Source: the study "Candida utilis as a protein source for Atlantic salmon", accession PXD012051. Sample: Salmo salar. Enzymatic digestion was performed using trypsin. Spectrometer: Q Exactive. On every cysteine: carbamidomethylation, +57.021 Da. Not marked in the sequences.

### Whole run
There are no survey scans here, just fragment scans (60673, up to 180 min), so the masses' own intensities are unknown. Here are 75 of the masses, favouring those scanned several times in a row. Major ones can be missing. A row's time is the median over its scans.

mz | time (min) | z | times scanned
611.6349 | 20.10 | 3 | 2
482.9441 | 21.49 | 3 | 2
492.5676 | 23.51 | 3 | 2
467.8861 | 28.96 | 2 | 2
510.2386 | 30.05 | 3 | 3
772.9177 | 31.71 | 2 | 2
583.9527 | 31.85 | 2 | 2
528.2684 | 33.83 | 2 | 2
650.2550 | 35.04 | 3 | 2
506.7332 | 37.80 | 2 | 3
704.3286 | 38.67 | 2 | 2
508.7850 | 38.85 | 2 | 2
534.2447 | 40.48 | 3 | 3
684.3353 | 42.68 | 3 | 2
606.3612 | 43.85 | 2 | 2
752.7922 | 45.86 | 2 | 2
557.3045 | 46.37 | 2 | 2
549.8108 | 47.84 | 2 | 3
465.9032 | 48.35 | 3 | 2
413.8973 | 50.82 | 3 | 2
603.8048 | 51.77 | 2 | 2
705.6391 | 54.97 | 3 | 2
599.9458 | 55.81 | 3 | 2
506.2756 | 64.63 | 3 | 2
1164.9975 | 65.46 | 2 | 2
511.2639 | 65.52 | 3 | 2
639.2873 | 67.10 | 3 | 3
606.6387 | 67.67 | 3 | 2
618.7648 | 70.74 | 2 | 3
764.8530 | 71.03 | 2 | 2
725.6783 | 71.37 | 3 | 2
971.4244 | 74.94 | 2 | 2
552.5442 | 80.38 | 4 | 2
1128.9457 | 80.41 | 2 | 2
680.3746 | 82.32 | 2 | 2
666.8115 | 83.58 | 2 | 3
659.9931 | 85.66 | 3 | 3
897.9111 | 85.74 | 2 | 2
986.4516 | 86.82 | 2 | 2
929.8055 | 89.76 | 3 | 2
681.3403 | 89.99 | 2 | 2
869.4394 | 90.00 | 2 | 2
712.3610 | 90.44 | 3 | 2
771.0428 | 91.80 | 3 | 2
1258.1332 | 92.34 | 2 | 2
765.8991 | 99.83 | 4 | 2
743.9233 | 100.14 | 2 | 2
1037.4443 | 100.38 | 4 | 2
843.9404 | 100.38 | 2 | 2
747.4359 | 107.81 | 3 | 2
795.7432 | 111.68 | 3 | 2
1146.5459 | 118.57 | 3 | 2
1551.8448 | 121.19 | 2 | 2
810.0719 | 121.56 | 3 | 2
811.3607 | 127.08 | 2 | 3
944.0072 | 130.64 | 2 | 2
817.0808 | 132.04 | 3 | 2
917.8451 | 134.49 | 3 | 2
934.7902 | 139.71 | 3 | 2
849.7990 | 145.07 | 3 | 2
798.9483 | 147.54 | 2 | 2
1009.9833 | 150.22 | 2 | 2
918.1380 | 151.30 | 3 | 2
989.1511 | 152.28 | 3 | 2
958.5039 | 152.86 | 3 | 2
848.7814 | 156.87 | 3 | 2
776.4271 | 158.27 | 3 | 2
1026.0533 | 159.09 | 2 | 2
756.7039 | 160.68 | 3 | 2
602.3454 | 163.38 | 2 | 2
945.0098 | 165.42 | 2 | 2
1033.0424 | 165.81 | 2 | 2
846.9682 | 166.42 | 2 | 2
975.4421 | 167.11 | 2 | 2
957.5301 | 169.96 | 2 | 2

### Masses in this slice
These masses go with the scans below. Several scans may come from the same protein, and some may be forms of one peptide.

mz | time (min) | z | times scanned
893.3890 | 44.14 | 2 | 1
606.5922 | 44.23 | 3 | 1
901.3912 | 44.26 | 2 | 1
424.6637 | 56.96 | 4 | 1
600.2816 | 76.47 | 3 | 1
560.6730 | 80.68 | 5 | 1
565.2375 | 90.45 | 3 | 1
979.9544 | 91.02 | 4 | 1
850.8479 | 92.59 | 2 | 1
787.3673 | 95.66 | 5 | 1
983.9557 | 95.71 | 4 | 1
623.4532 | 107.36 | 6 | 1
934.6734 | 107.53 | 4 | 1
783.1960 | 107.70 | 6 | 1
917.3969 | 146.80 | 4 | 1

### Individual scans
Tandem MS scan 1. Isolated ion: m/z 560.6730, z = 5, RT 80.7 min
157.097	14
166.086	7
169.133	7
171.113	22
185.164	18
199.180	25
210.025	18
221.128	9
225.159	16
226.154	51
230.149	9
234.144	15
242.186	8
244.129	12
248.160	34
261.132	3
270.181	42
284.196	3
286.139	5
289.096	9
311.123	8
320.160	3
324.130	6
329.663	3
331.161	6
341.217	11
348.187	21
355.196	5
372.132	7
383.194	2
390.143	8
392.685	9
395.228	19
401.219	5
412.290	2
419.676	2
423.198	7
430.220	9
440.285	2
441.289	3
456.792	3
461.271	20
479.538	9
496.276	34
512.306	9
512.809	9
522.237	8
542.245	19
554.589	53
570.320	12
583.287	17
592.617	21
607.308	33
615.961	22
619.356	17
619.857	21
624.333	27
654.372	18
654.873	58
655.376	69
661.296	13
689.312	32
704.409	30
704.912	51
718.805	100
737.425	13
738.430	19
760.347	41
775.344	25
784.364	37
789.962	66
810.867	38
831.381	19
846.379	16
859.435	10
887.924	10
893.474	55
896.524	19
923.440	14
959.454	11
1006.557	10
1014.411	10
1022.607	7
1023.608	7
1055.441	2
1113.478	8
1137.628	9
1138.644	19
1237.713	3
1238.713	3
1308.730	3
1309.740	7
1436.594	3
Annotated peaks: {"226.154": "b2", "230.149": "y2-H2O", "248.160": "y2", "286.139": "int. DGL", "324.130": "int. HAD", "348.187": "b7 2+", "372.132": "int. CQT-H2O", "383.194": "int. PDGL", "390.143": "int. CQT", "392.685": "y6 2+", "395.228": "y3", "423.198": "int. DVHA", "496.276": "y4", "554.589": "b15 3+", "607.308": "y5-NH3", "615.961": "b17 3+", "624.333": "y5", "784.364": "y6", "831.381": "b15 2+", "887.924": "b16 2+", "923.440": "b17 2+"}
Likeliest peptide: PKPDGLSEHYDVHADIAAVCQTFTK
Reliability: 90%
Source protein: Albumin 2 (alb2, Q03156)

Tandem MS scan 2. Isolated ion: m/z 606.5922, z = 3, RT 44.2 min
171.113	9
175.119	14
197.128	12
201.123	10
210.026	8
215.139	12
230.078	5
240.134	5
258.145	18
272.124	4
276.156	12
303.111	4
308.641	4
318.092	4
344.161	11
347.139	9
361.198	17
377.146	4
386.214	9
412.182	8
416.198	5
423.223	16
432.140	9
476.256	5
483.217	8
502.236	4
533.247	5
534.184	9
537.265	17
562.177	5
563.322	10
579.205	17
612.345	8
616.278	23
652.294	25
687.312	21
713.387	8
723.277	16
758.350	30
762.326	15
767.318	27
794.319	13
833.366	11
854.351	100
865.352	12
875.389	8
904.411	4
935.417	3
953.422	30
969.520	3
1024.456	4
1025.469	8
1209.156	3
Annotated peaks: {"171.113": "int. AV", "230.078": "int. DN", "258.145": "y2-H2O", "272.124": "int. AAE", "276.156": "y2", "303.111": "int. CAA", "318.092": "int. SDD", "377.146": "int. DNF", "423.223": "y3", "537.265": "y4", "652.294": "y5", "723.277": "b6", "767.318": "y6", "794.319": "b7", "854.351": "y7", "865.352": "b8", "935.417": "y8-H2O", "953.422": "y8", "1024.456": "y9"}
Likeliest peptide: KM(diox)CAAEAAVSDDNFEK
Reliability: 85%
Source protein: Albumin 2 (alb2, Q03156)

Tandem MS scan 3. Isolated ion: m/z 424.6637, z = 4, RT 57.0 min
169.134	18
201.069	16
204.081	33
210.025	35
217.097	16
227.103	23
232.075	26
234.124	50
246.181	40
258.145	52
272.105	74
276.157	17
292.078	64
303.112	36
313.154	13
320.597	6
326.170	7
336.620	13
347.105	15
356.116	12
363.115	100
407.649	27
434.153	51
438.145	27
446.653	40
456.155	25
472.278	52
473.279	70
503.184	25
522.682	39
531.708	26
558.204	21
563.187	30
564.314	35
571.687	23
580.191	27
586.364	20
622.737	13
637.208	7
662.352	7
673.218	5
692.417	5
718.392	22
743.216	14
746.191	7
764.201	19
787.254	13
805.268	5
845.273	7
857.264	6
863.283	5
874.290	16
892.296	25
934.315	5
Annotated peaks: {"258.145": "y2-H2O", "276.157": "y2", "292.078": "b2", "303.112": "int. CAA", "363.115": "b3", "434.153": "b4", "446.653": "y7 2+", "531.708": "y9 2+", "622.737": "y11-H2O 2+", "787.254": "y6-H2O", "805.268": "y6", "874.290": "y7-H2O", "892.296": "y7"}
Likeliest peptide: MCAAEAAVSDDNFEK plus a calcium ion in place of two protons (+37.947 Da), site not determined
Reliability: 90%
Source protein: Albumin 2 (alb2, Q03156)

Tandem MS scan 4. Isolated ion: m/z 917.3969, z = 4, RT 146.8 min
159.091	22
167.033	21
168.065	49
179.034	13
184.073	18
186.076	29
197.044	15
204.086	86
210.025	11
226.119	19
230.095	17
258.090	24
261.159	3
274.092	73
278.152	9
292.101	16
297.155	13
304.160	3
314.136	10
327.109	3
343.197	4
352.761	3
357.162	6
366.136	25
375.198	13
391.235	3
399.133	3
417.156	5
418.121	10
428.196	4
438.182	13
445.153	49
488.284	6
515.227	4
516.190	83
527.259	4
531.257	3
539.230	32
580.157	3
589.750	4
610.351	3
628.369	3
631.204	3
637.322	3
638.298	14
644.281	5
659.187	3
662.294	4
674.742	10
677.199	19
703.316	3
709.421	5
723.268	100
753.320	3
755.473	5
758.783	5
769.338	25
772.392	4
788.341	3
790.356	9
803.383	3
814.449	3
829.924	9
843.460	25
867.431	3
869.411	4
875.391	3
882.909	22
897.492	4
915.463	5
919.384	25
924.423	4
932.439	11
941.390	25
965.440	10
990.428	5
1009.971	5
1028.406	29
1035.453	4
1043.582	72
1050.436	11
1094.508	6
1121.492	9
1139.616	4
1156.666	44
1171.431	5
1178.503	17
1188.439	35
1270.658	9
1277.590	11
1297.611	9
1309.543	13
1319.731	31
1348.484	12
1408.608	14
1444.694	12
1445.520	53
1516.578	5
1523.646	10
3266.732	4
Annotated peaks: {"278.152": "y2", "297.155": "int. PQA", "343.197": "int. VDK", "357.162": "b3", "418.121": "int. PCC", "428.196": "b4", "438.182": "y3", "515.227": "b5", "531.257": "int. PQASF", "539.230": "y4", "638.298": "y5", "644.281": "b6-H2O", "662.294": "b6", "674.742": "y11 2+", "677.199": "int. PCCSGD", "723.268": "y12 2+", "758.783": "y13 2+", "769.338": "y6", "790.356": "b7", "919.384": "b8", "941.390": "y8", "1028.406": "y9", "1050.436": "b9", "1121.492": "b10", "1171.431": "y10-NH3", "1178.503": "b11", "1188.439": "y10", "1348.484": "y11", "1445.520": "y12", "1516.578": "y13"}
Likeliest peptide: MPQASFQEMAGM(ox)VDKIVATVAPCCSGDMVTCMK
Reliability: 90%
Source protein: Albumin 2 (alb2, Q03156)

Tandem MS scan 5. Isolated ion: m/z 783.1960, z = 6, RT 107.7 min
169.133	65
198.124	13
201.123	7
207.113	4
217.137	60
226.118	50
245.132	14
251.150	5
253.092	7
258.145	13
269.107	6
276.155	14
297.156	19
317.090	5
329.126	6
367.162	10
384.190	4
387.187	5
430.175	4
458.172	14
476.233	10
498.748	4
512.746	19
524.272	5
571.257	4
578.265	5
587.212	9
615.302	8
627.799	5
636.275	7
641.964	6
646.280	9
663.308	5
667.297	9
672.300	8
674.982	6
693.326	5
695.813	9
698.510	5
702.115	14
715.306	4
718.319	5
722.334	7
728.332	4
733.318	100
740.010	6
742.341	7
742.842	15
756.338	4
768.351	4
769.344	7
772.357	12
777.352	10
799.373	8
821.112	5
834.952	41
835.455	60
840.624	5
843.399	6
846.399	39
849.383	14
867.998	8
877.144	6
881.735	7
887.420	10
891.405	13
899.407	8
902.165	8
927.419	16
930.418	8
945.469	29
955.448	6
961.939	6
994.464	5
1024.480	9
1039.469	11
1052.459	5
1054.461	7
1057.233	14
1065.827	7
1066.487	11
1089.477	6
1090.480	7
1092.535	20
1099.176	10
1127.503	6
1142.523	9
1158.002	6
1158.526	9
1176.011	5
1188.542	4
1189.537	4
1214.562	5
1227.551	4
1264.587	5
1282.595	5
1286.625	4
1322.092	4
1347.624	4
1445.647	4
Annotated peaks: {"217.137": "a2", "245.132": "b2", "258.145": "y2-H2O", "276.155": "y2", "297.156": "int. PQA", "329.126": "int. PCA", "367.162": "y6 2+", "384.190": "int. PQAS", "387.187": "y3-H2O", "458.172": "int. PCAE", "476.233": "y4", "587.212": "int. PCAEE", "615.302": "y10 2+", "636.275": "y5", "646.280": "int. PQASFD", "715.306": "y6-H2O", "733.318": "y6", "742.341": "y38 6+", "772.357": "y13 2+", "846.399": "y7", "849.383": "b15-NH3 2+", "899.407": "b16-H2O 2+", "945.469": "y8", "1065.827": "y27 3+", "1089.477": "y18 2+", "1092.535": "y9", "1142.523": "y29 3+", "1158.002": "y19 2+", "1214.562": "y20 2+", "1286.625": "y11", "1445.647": "b25-NH3 2+"}
Likeliest peptide: IMPQASFDQLHMVSETVHDVLHACCKDEQGHFVLPCAEEK picked at isotope +1
Reliability: 90%
Source protein: Albumin 1 (alb1, P21848)

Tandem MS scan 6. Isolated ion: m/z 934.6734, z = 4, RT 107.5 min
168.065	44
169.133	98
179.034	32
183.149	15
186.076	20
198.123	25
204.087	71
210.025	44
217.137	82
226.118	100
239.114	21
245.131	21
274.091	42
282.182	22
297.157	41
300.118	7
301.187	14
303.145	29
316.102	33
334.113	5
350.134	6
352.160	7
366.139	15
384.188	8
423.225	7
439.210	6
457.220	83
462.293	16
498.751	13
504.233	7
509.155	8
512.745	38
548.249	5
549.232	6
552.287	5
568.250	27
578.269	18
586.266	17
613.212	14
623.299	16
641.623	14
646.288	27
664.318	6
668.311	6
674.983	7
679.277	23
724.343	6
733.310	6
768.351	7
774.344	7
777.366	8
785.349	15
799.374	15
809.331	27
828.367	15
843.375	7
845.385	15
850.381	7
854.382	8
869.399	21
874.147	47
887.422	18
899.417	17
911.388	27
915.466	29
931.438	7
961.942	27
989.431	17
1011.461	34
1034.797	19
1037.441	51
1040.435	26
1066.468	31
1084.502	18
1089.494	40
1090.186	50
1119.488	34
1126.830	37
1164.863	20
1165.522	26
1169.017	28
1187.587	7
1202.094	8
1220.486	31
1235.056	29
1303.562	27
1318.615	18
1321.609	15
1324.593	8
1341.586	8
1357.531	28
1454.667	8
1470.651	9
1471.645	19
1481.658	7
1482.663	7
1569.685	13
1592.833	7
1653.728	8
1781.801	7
Annotated peaks: {"217.137": "a2", "245.131": "b2", "297.157": "int. PQA", "303.145": "y2", "350.134": "int. SFD", "352.160": "int. VHD", "384.188": "int. PQAS", "439.210": "y4-H2O", "457.220": "y4", "568.250": "y5-H2O", "586.266": "y5", "646.288": "int. PQASFD", "679.277": "y11 2+", "785.349": "y13 2+", "899.417": "b16-H2O 2+", "911.388": "y15 2+", "989.431": "y8", "1011.461": "y17 2+", "1089.494": "y28 3+", "1119.488": "y19 2+", "1169.017": "y20 2+", "1220.486": "y10", "1357.531": "y11", "1470.651": "y12", "1569.685": "y13"}
Likeliest peptide: IMPQASFDQLHMVSETVHDVLHACCKDEPGHF
Reliability: 90%
Source protein: Albumin 2 (alb2, Q03156)

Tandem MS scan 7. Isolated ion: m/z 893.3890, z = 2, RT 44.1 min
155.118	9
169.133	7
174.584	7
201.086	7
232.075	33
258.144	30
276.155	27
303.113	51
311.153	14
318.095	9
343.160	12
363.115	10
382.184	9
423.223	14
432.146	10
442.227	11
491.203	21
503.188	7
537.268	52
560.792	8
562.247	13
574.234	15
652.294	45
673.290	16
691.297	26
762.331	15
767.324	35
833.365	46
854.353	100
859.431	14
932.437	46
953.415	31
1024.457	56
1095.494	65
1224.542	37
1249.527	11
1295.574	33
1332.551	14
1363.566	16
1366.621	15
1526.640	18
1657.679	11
Against scan 2, this peptide measures about 31.99 Da lighter. Shared peaks include that scan's y2, y3, y4, y5, y6, y7, y8 and y9. Moved by the same mass: scan 2's b6 to 691.297, b7 to 762.331, b8 to 833.365.
Annotated peaks: {"201.086": "int. AE", "232.075": "int. CA", "258.144": "y2-H2O", "276.155": "y2", "303.113": "int. CAA", "318.095": "int. SDD", "343.160": "int. AAEA", "363.115": "int. MCA", "423.223": "y3", "491.203": "b4", "537.268": "y4", "562.247": "b5", "652.294": "y5", "673.290": "b6-H2O", "691.297": "b6", "762.331": "b7", "767.324": "y6", "833.365": "b8", "854.353": "y7", "932.437": "b9", "953.415": "y8", "1024.457": "y9", "1095.494": "y10", "1224.542": "y11", "1249.527": "b12", "1295.574": "y12", "1363.566": "b13", "1366.621": "y13", "1526.640": "y14", "1657.679": "y15"}
Likeliest peptide: KMCAAEAAVSDDNFEK
Reliability: 99%
Source protein: Albumin 2 (alb2, Q03156)

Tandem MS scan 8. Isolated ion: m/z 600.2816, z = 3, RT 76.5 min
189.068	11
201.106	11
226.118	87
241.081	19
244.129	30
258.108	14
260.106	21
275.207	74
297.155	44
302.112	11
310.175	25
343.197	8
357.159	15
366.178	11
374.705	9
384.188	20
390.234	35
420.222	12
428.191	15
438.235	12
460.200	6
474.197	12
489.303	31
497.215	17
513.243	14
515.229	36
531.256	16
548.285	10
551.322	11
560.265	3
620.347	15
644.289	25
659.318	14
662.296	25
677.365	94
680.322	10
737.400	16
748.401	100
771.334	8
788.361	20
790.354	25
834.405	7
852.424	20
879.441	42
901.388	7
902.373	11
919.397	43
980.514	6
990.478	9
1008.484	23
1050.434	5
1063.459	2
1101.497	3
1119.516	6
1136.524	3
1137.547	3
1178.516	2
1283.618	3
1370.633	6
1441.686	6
Against scan 4, this peptide measures about 1867.74 Da lighter. Recurring here: that scan's b3, b4, b5, b6, b7, b8, b9 and b11.
Annotated peaks: {"201.106": "a2", "260.106": "int. MAG", "297.155": "int. PQA", "343.197": "int. VDK", "357.159": "b3", "384.188": "int. PQAS", "428.191": "b4", "497.215": "b5-H2O", "515.229": "b5", "531.256": "int. PQASF", "560.265": "y10-H2O 2+", "644.289": "b6-H2O", "659.318": "int. PQASFQ", "662.296": "b6", "790.354": "b7", "834.405": "y15 2+", "901.388": "b8-H2O", "902.373": "b8-NH3", "919.397": "b8", "1050.434": "b9", "1119.516": "y10-H2O", "1178.516": "b11"}
Likeliest peptide: MPQASFQEMAGM(ox)VDKI
Reliability: 80%
Alternatives: MPQASFQEM(ox)AGMVDKI [10%]
The doubt is over which residue is modified.
Source protein: Albumin 2 (alb2, Q03156)

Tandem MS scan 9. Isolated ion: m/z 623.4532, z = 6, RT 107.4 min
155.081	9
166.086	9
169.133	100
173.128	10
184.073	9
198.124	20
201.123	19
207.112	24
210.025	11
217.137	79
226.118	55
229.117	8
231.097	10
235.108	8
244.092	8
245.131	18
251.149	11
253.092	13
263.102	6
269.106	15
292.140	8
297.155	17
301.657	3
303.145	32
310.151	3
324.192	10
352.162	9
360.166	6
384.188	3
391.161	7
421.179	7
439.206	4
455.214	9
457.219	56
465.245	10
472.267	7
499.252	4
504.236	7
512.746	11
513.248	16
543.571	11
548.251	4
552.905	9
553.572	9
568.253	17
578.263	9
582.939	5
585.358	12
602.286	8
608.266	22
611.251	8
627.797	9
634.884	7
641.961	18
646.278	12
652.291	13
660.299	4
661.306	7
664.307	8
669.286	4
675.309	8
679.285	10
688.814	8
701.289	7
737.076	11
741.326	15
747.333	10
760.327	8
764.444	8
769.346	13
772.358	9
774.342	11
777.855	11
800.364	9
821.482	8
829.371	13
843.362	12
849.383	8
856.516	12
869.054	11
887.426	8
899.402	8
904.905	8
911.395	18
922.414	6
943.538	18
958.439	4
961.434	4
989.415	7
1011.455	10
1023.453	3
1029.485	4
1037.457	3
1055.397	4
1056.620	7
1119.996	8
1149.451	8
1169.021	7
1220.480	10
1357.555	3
Same neutral mass as scan 6, at another charge and at about the same time. Recurring here: that scan's y4, y8, y10, y11, y11 2+, y15 2+, y17 2+ and y20 2+.
Annotated peaks: {"166.086": "y1", "217.137": "a2", "229.117": "y4 2+", "245.131": "b2", "292.140": "int. PGH", "297.155": "int. PQA", "303.145": "y2", "352.162": "int. VHD", "360.166": "y3", "384.188": "int. PQAS", "391.161": "int. FDQ", "439.206": "y4-H2O", "457.219": "y4", "465.245": "int. HDVL", "568.253": "y5-H2O", "679.285": "y11 2+", "701.289": "y6", "829.371": "y7", "849.383": "b15-NH3 2+", "869.054": "y22 3+", "911.395": "y15 2+", "989.415": "y8", "1011.455": "y17 2+", "1149.451": "y9", "1169.021": "y20 2+", "1220.480": "y10", "1357.555": "y11"}
Likeliest peptide: IMPQASFDQLHMVSETVHDVLHACCKDEPGHF
Reliability: 90%
Source protein: Albumin 2 (alb2, Q03156)

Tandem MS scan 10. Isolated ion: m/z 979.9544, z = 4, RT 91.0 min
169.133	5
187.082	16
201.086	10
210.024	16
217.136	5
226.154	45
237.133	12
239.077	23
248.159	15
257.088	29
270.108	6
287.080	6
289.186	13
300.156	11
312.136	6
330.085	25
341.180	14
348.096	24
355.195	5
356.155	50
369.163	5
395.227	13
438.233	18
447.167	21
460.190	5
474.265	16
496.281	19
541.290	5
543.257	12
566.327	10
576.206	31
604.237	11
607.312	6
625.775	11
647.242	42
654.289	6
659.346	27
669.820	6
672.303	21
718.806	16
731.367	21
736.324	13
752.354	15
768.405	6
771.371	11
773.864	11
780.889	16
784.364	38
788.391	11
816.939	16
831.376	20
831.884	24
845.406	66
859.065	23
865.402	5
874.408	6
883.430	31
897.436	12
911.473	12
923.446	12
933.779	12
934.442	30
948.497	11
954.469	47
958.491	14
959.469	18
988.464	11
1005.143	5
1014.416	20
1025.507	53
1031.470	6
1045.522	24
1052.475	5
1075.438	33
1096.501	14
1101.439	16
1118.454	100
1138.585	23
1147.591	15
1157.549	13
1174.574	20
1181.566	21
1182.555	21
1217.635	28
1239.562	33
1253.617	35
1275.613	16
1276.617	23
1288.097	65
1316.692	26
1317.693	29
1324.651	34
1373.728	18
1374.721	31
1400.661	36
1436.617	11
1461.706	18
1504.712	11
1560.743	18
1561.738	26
Relative to scan 1, this peptide measures about 1117.46 Da heavier. The peaks in common include that scan's y2, y3, y4 and y6.
Annotated peaks: {"248.159": "y2", "270.108": "int. PDG", "300.156": "int. VEA", "330.085": "b3-H2O", "341.180": "int. KPD", "348.096": "b3", "395.227": "y3", "438.233": "int. KPDP", "447.167": "b4", "496.281": "y4", "576.206": "b5", "607.312": "y5-NH3", "647.242": "b6", "672.303": "b12 2+", "731.367": "y13 2+", "780.889": "y14 2+", "784.364": "y6", "883.430": "y7", "933.779": "y25 3+", "954.469": "y8", "988.464": "y17 2+", "1025.507": "y9", "1096.501": "y19 2+", "1101.439": "b10-NH3", "1118.454": "b10", "1138.585": "y10", "1157.549": "y31 3+", "1181.566": "y21 2+", "1253.617": "y11", "1324.651": "y12", "1461.706": "y13", "1561.738": "y28-NH3 2+"}
Likeliest peptide: (carb)-GSCVEAMKPDPKPDGLSEHYDVHADIAAVCQTFTK
Reliability: 85%
Source protein: Albumin 2 (alb2, Q03156)

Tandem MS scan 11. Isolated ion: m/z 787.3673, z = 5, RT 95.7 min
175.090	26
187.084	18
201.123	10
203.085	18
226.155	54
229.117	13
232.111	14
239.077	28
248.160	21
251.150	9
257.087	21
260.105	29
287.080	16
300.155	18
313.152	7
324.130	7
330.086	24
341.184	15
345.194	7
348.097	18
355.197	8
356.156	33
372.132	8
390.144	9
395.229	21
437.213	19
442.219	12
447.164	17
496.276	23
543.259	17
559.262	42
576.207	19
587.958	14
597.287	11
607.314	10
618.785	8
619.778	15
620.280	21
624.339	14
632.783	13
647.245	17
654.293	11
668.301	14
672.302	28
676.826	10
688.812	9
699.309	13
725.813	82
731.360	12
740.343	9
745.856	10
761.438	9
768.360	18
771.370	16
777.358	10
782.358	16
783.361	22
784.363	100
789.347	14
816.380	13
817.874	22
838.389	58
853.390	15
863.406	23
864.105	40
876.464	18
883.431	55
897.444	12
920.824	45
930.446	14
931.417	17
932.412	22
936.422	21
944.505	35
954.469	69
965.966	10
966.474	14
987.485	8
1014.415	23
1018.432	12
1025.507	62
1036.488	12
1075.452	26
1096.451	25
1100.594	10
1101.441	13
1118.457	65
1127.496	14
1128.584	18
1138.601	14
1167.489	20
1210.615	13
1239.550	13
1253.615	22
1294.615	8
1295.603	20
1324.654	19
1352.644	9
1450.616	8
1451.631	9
Annotated peaks: {"248.160": "y2", "300.155": "int. VEA", "324.130": "int. HAD", "330.086": "b3-H2O", "341.184": "int. KPD", "348.097": "b3", "372.132": "int. CQT-H2O", "390.144": "int. CQT", "395.229": "y3", "437.213": "int. HADI", "442.219": "y7 2+", "447.164": "b4", "496.276": "y4", "576.207": "b5", "607.314": "y5-NH3", "624.339": "y5", "647.245": "b6", "672.302": "b12 2+", "731.360": "y13 2+", "784.363": "y6", "863.406": "b16 2+", "883.431": "y7", "932.412": "b25 3+", "954.469": "y8", "1025.507": "y9", "1101.441": "b10-NH3", "1118.457": "b10", "1138.601": "y10", "1253.615": "y11", "1295.603": "y23 2+", "1324.654": "y12"}
Likeliest peptide: (carb)-GSCVEAMKPDPKPDGLSEH(ox)YDVHADIAAVCQTFTK
Reliability: 30%
Alternatives: (carb)-GSCVEAMKPDPKP(ox)DGLSEHYDVHADIAAVCQTFTK [5%]
The doubt is over which residue is modified.
Source protein: Albumin 2 (alb2, Q03156), if the peptide is right

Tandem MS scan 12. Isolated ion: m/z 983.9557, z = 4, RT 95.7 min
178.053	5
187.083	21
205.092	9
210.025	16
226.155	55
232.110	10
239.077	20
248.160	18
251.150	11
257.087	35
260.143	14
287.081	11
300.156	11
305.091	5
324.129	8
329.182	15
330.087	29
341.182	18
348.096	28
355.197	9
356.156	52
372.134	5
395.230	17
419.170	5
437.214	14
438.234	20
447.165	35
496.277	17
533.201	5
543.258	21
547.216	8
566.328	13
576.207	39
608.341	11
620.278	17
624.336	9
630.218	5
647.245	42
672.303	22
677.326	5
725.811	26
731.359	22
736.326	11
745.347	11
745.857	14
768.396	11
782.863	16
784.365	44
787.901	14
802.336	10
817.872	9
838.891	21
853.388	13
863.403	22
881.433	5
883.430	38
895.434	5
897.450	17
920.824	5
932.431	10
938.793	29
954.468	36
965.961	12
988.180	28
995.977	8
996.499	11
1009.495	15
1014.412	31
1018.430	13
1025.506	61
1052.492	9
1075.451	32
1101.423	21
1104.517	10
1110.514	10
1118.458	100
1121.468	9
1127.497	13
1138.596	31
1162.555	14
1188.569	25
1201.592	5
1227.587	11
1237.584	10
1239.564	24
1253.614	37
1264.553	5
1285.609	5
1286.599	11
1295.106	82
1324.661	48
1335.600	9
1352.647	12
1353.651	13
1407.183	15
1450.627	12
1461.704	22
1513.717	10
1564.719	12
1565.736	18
Annotated peaks: {"226.155": "int. KP", "248.160": "y2", "260.143": "int. MK", "300.156": "int. VEA", "324.129": "int. HAD", "330.087": "b3-H2O", "341.182": "int. KPD", "348.096": "b3", "395.230": "y3", "419.170": "a4", "437.214": "int. HADI", "438.234": "int. KPDP", "447.165": "b4", "496.277": "y4", "533.201": "int. SEH(ox)Y", "576.207": "b5", "608.341": "int. PKPDGL", "624.336": "y5", "647.245": "b6", "672.303": "b12 2+", "731.359": "y13 2+", "784.365": "y6", "863.403": "b16 2+", "883.430": "y7", "954.468": "y8", "1025.506": "y9", "1052.492": "y28 3+", "1101.423": "b10-NH3", "1104.517": "y19 2+", "1118.458": "b10", "1138.596": "y10", "1253.614": "y11", "1286.599": "y23-H2O 2+", "1324.661": "y12", "1461.704": "y13"}
Likeliest peptide: (carb)-GSCVEAMKPDPKPDGLSEH(ox)YDVHADIAAVCQTFTK
Reliability: 35%
Source protein: Albumin 2 (alb2, Q03156), if the peptide is right

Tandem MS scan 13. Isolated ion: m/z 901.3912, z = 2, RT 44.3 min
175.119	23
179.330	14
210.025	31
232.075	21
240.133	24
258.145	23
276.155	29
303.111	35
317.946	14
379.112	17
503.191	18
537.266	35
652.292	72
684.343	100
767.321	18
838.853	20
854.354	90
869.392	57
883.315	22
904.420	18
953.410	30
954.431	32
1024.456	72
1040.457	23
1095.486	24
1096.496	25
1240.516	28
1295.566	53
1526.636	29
Against scan 7, the neutral mass is about 16.00 Da heavier. The peaks in common include that scan's y4, y5, y6, y7, y8, y9, y10 and y12.
Annotated peaks: {"232.075": "int. CA", "258.145": "y2-H2O", "276.155": "y2", "303.111": "int. CAA", "379.112": "int. M(ox)CA", "537.266": "y4", "652.292": "y5", "767.321": "y6", "854.354": "y7", "869.392": "prec-CH4SO 2+", "953.410": "y8", "1024.456": "y9", "1095.486": "y10", "1096.496": "y10 13C", "1295.566": "y12", "1526.636": "b14"}
Likeliest peptide: KM(ox)CAAEAAVSDDNFEK
Reliability: 99%
Source protein: Albumin 2 (alb2, Q03156)

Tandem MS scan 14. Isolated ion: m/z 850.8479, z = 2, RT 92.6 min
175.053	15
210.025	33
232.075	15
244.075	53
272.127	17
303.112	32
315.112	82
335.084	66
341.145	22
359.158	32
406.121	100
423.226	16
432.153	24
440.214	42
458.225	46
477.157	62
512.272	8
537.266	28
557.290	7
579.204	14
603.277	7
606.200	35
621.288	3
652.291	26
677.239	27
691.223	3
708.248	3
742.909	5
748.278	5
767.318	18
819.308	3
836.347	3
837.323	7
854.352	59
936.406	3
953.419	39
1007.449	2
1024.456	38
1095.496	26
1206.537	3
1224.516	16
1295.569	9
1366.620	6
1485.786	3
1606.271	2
Relative to scan 7, the neutral mass is about 85.08 Da lighter. Recurring here: scan 7's y5, y6, y7, y8, y9, y10, y12 and y13. Moved by the same mass: that scan's b4 to 406.121 (b3 here), b5 to 477.157 (b4 here), b6 to 606.200 (b5 here), b7 to 677.239 (b6 here), b8 to 748.278 (b7 here).
Annotated peaks: {"175.053": "b1", "232.075": "int. CA", "303.112": "int. CAA", "335.084": "b2", "406.121": "b3", "423.226": "y3", "432.153": "int. CAAE", "477.157": "b4", "537.266": "y4", "606.200": "b5", "652.291": "y5", "677.239": "b6", "748.278": "b7", "767.318": "y6", "836.347": "y7-H2O", "837.323": "y7-NH3", "854.352": "y7", "953.419": "y8", "1024.456": "y9", "1095.496": "y10", "1206.537": "y11-H2O", "1295.569": "y12", "1366.620": "y13"}
Likeliest peptide: (carb)-MCAAEAAVSDDNFEK
Reliability: 90%
Source protein: Albumin 2 (alb2, Q03156)

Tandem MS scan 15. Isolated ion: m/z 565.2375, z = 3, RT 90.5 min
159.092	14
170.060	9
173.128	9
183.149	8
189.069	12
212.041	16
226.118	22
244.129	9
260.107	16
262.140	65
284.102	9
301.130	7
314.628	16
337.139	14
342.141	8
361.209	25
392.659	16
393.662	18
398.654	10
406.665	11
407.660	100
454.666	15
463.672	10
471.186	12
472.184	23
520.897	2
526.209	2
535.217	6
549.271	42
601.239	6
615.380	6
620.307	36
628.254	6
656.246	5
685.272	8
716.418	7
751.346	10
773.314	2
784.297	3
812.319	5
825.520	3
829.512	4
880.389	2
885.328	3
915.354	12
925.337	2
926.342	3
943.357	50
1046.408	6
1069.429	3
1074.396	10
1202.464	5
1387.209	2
Annotated peaks: {"244.129": "y2-H2O", "260.107": "int. MAG", "262.140": "y2", "361.209": "y3", "549.271": "y5", "620.307": "y6", "751.346": "y7", "925.337": "b8-H2O", "943.357": "b8", "1046.408": "a9", "1074.396": "b9", "1202.464": "b11"}
Likeliest peptide: MPQASFQEMAGMVDK plus an aluminium ion in place of three protons (+23.958 Da), site not determined
Reliability: 40%
Source protein: Albumin 2 (alb2, Q03156), if the peptide is right

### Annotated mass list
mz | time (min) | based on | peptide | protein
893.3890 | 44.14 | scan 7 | KMCAAEAAVSDDNFEK | alb2
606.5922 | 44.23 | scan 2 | KM(diox)CAAEAAVSDDNFEK | alb2
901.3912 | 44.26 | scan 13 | KM(ox)CAAEAAVSDDNFEK | alb2
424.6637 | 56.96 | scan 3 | MCAAEAAVSDDNFEK, carrying a calcium ion in place of two protons (+37.947 Da) at an undetermined site | alb2
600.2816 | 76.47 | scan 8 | MPQASFQEMAGM(ox)VDKI (site uncertain) | alb2
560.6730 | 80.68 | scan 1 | PKPDGLSEHYDVHADIAAVCQTFTK | alb2
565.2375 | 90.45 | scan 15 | MPQASFQEMAGMVDK plus an aluminium ion in place of three protons (+23.958 Da), site not determined (only a guess) | alb2, if the peptide is right
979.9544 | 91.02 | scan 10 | (carb)-GSCVEAMKPDPKPDGLSEHYDVHADIAAVCQTFTK | alb2
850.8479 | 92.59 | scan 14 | (carb)-MCAAEAAVSDDNFEK | alb2
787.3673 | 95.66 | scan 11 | (carb)-GSCVEAMKPDPKPDGLSEH(ox)YDVHADIAAVCQTFTK (only a guess) | alb2, if the peptide is right
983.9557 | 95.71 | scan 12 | (carb)-GSCVEAMKPDPKPDGLSEH(ox)YDVHADIAAVCQTFTK (only a guess) | alb2, if the peptide is right
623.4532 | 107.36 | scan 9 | IMPQASFDQLHMVSETVHDVLHACCKDEPGHF | alb2
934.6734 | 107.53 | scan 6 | IMPQASFDQLHMVSETVHDVLHACCKDEPGHF | alb2
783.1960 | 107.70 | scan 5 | IMPQASFDQLHMVSETVHDVLHACCKDEQGHFVLPCAEEK picked at isotope +1 | alb1
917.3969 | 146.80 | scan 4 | MPQASFQEMAGM(ox)VDKIVATVAPCCSGDMVTCMK | alb2

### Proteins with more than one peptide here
- Scans 1, 2, 3, 4, 6, 7, 8, 9, 10, 13 and 14: 7 peptides of Albumin 2 (alb2, Q03156). These scans cover residues 241-273, 307-341, 412-427 and 436-467 of its 608 residues. Scans 11, 12 and 15 may belong here too.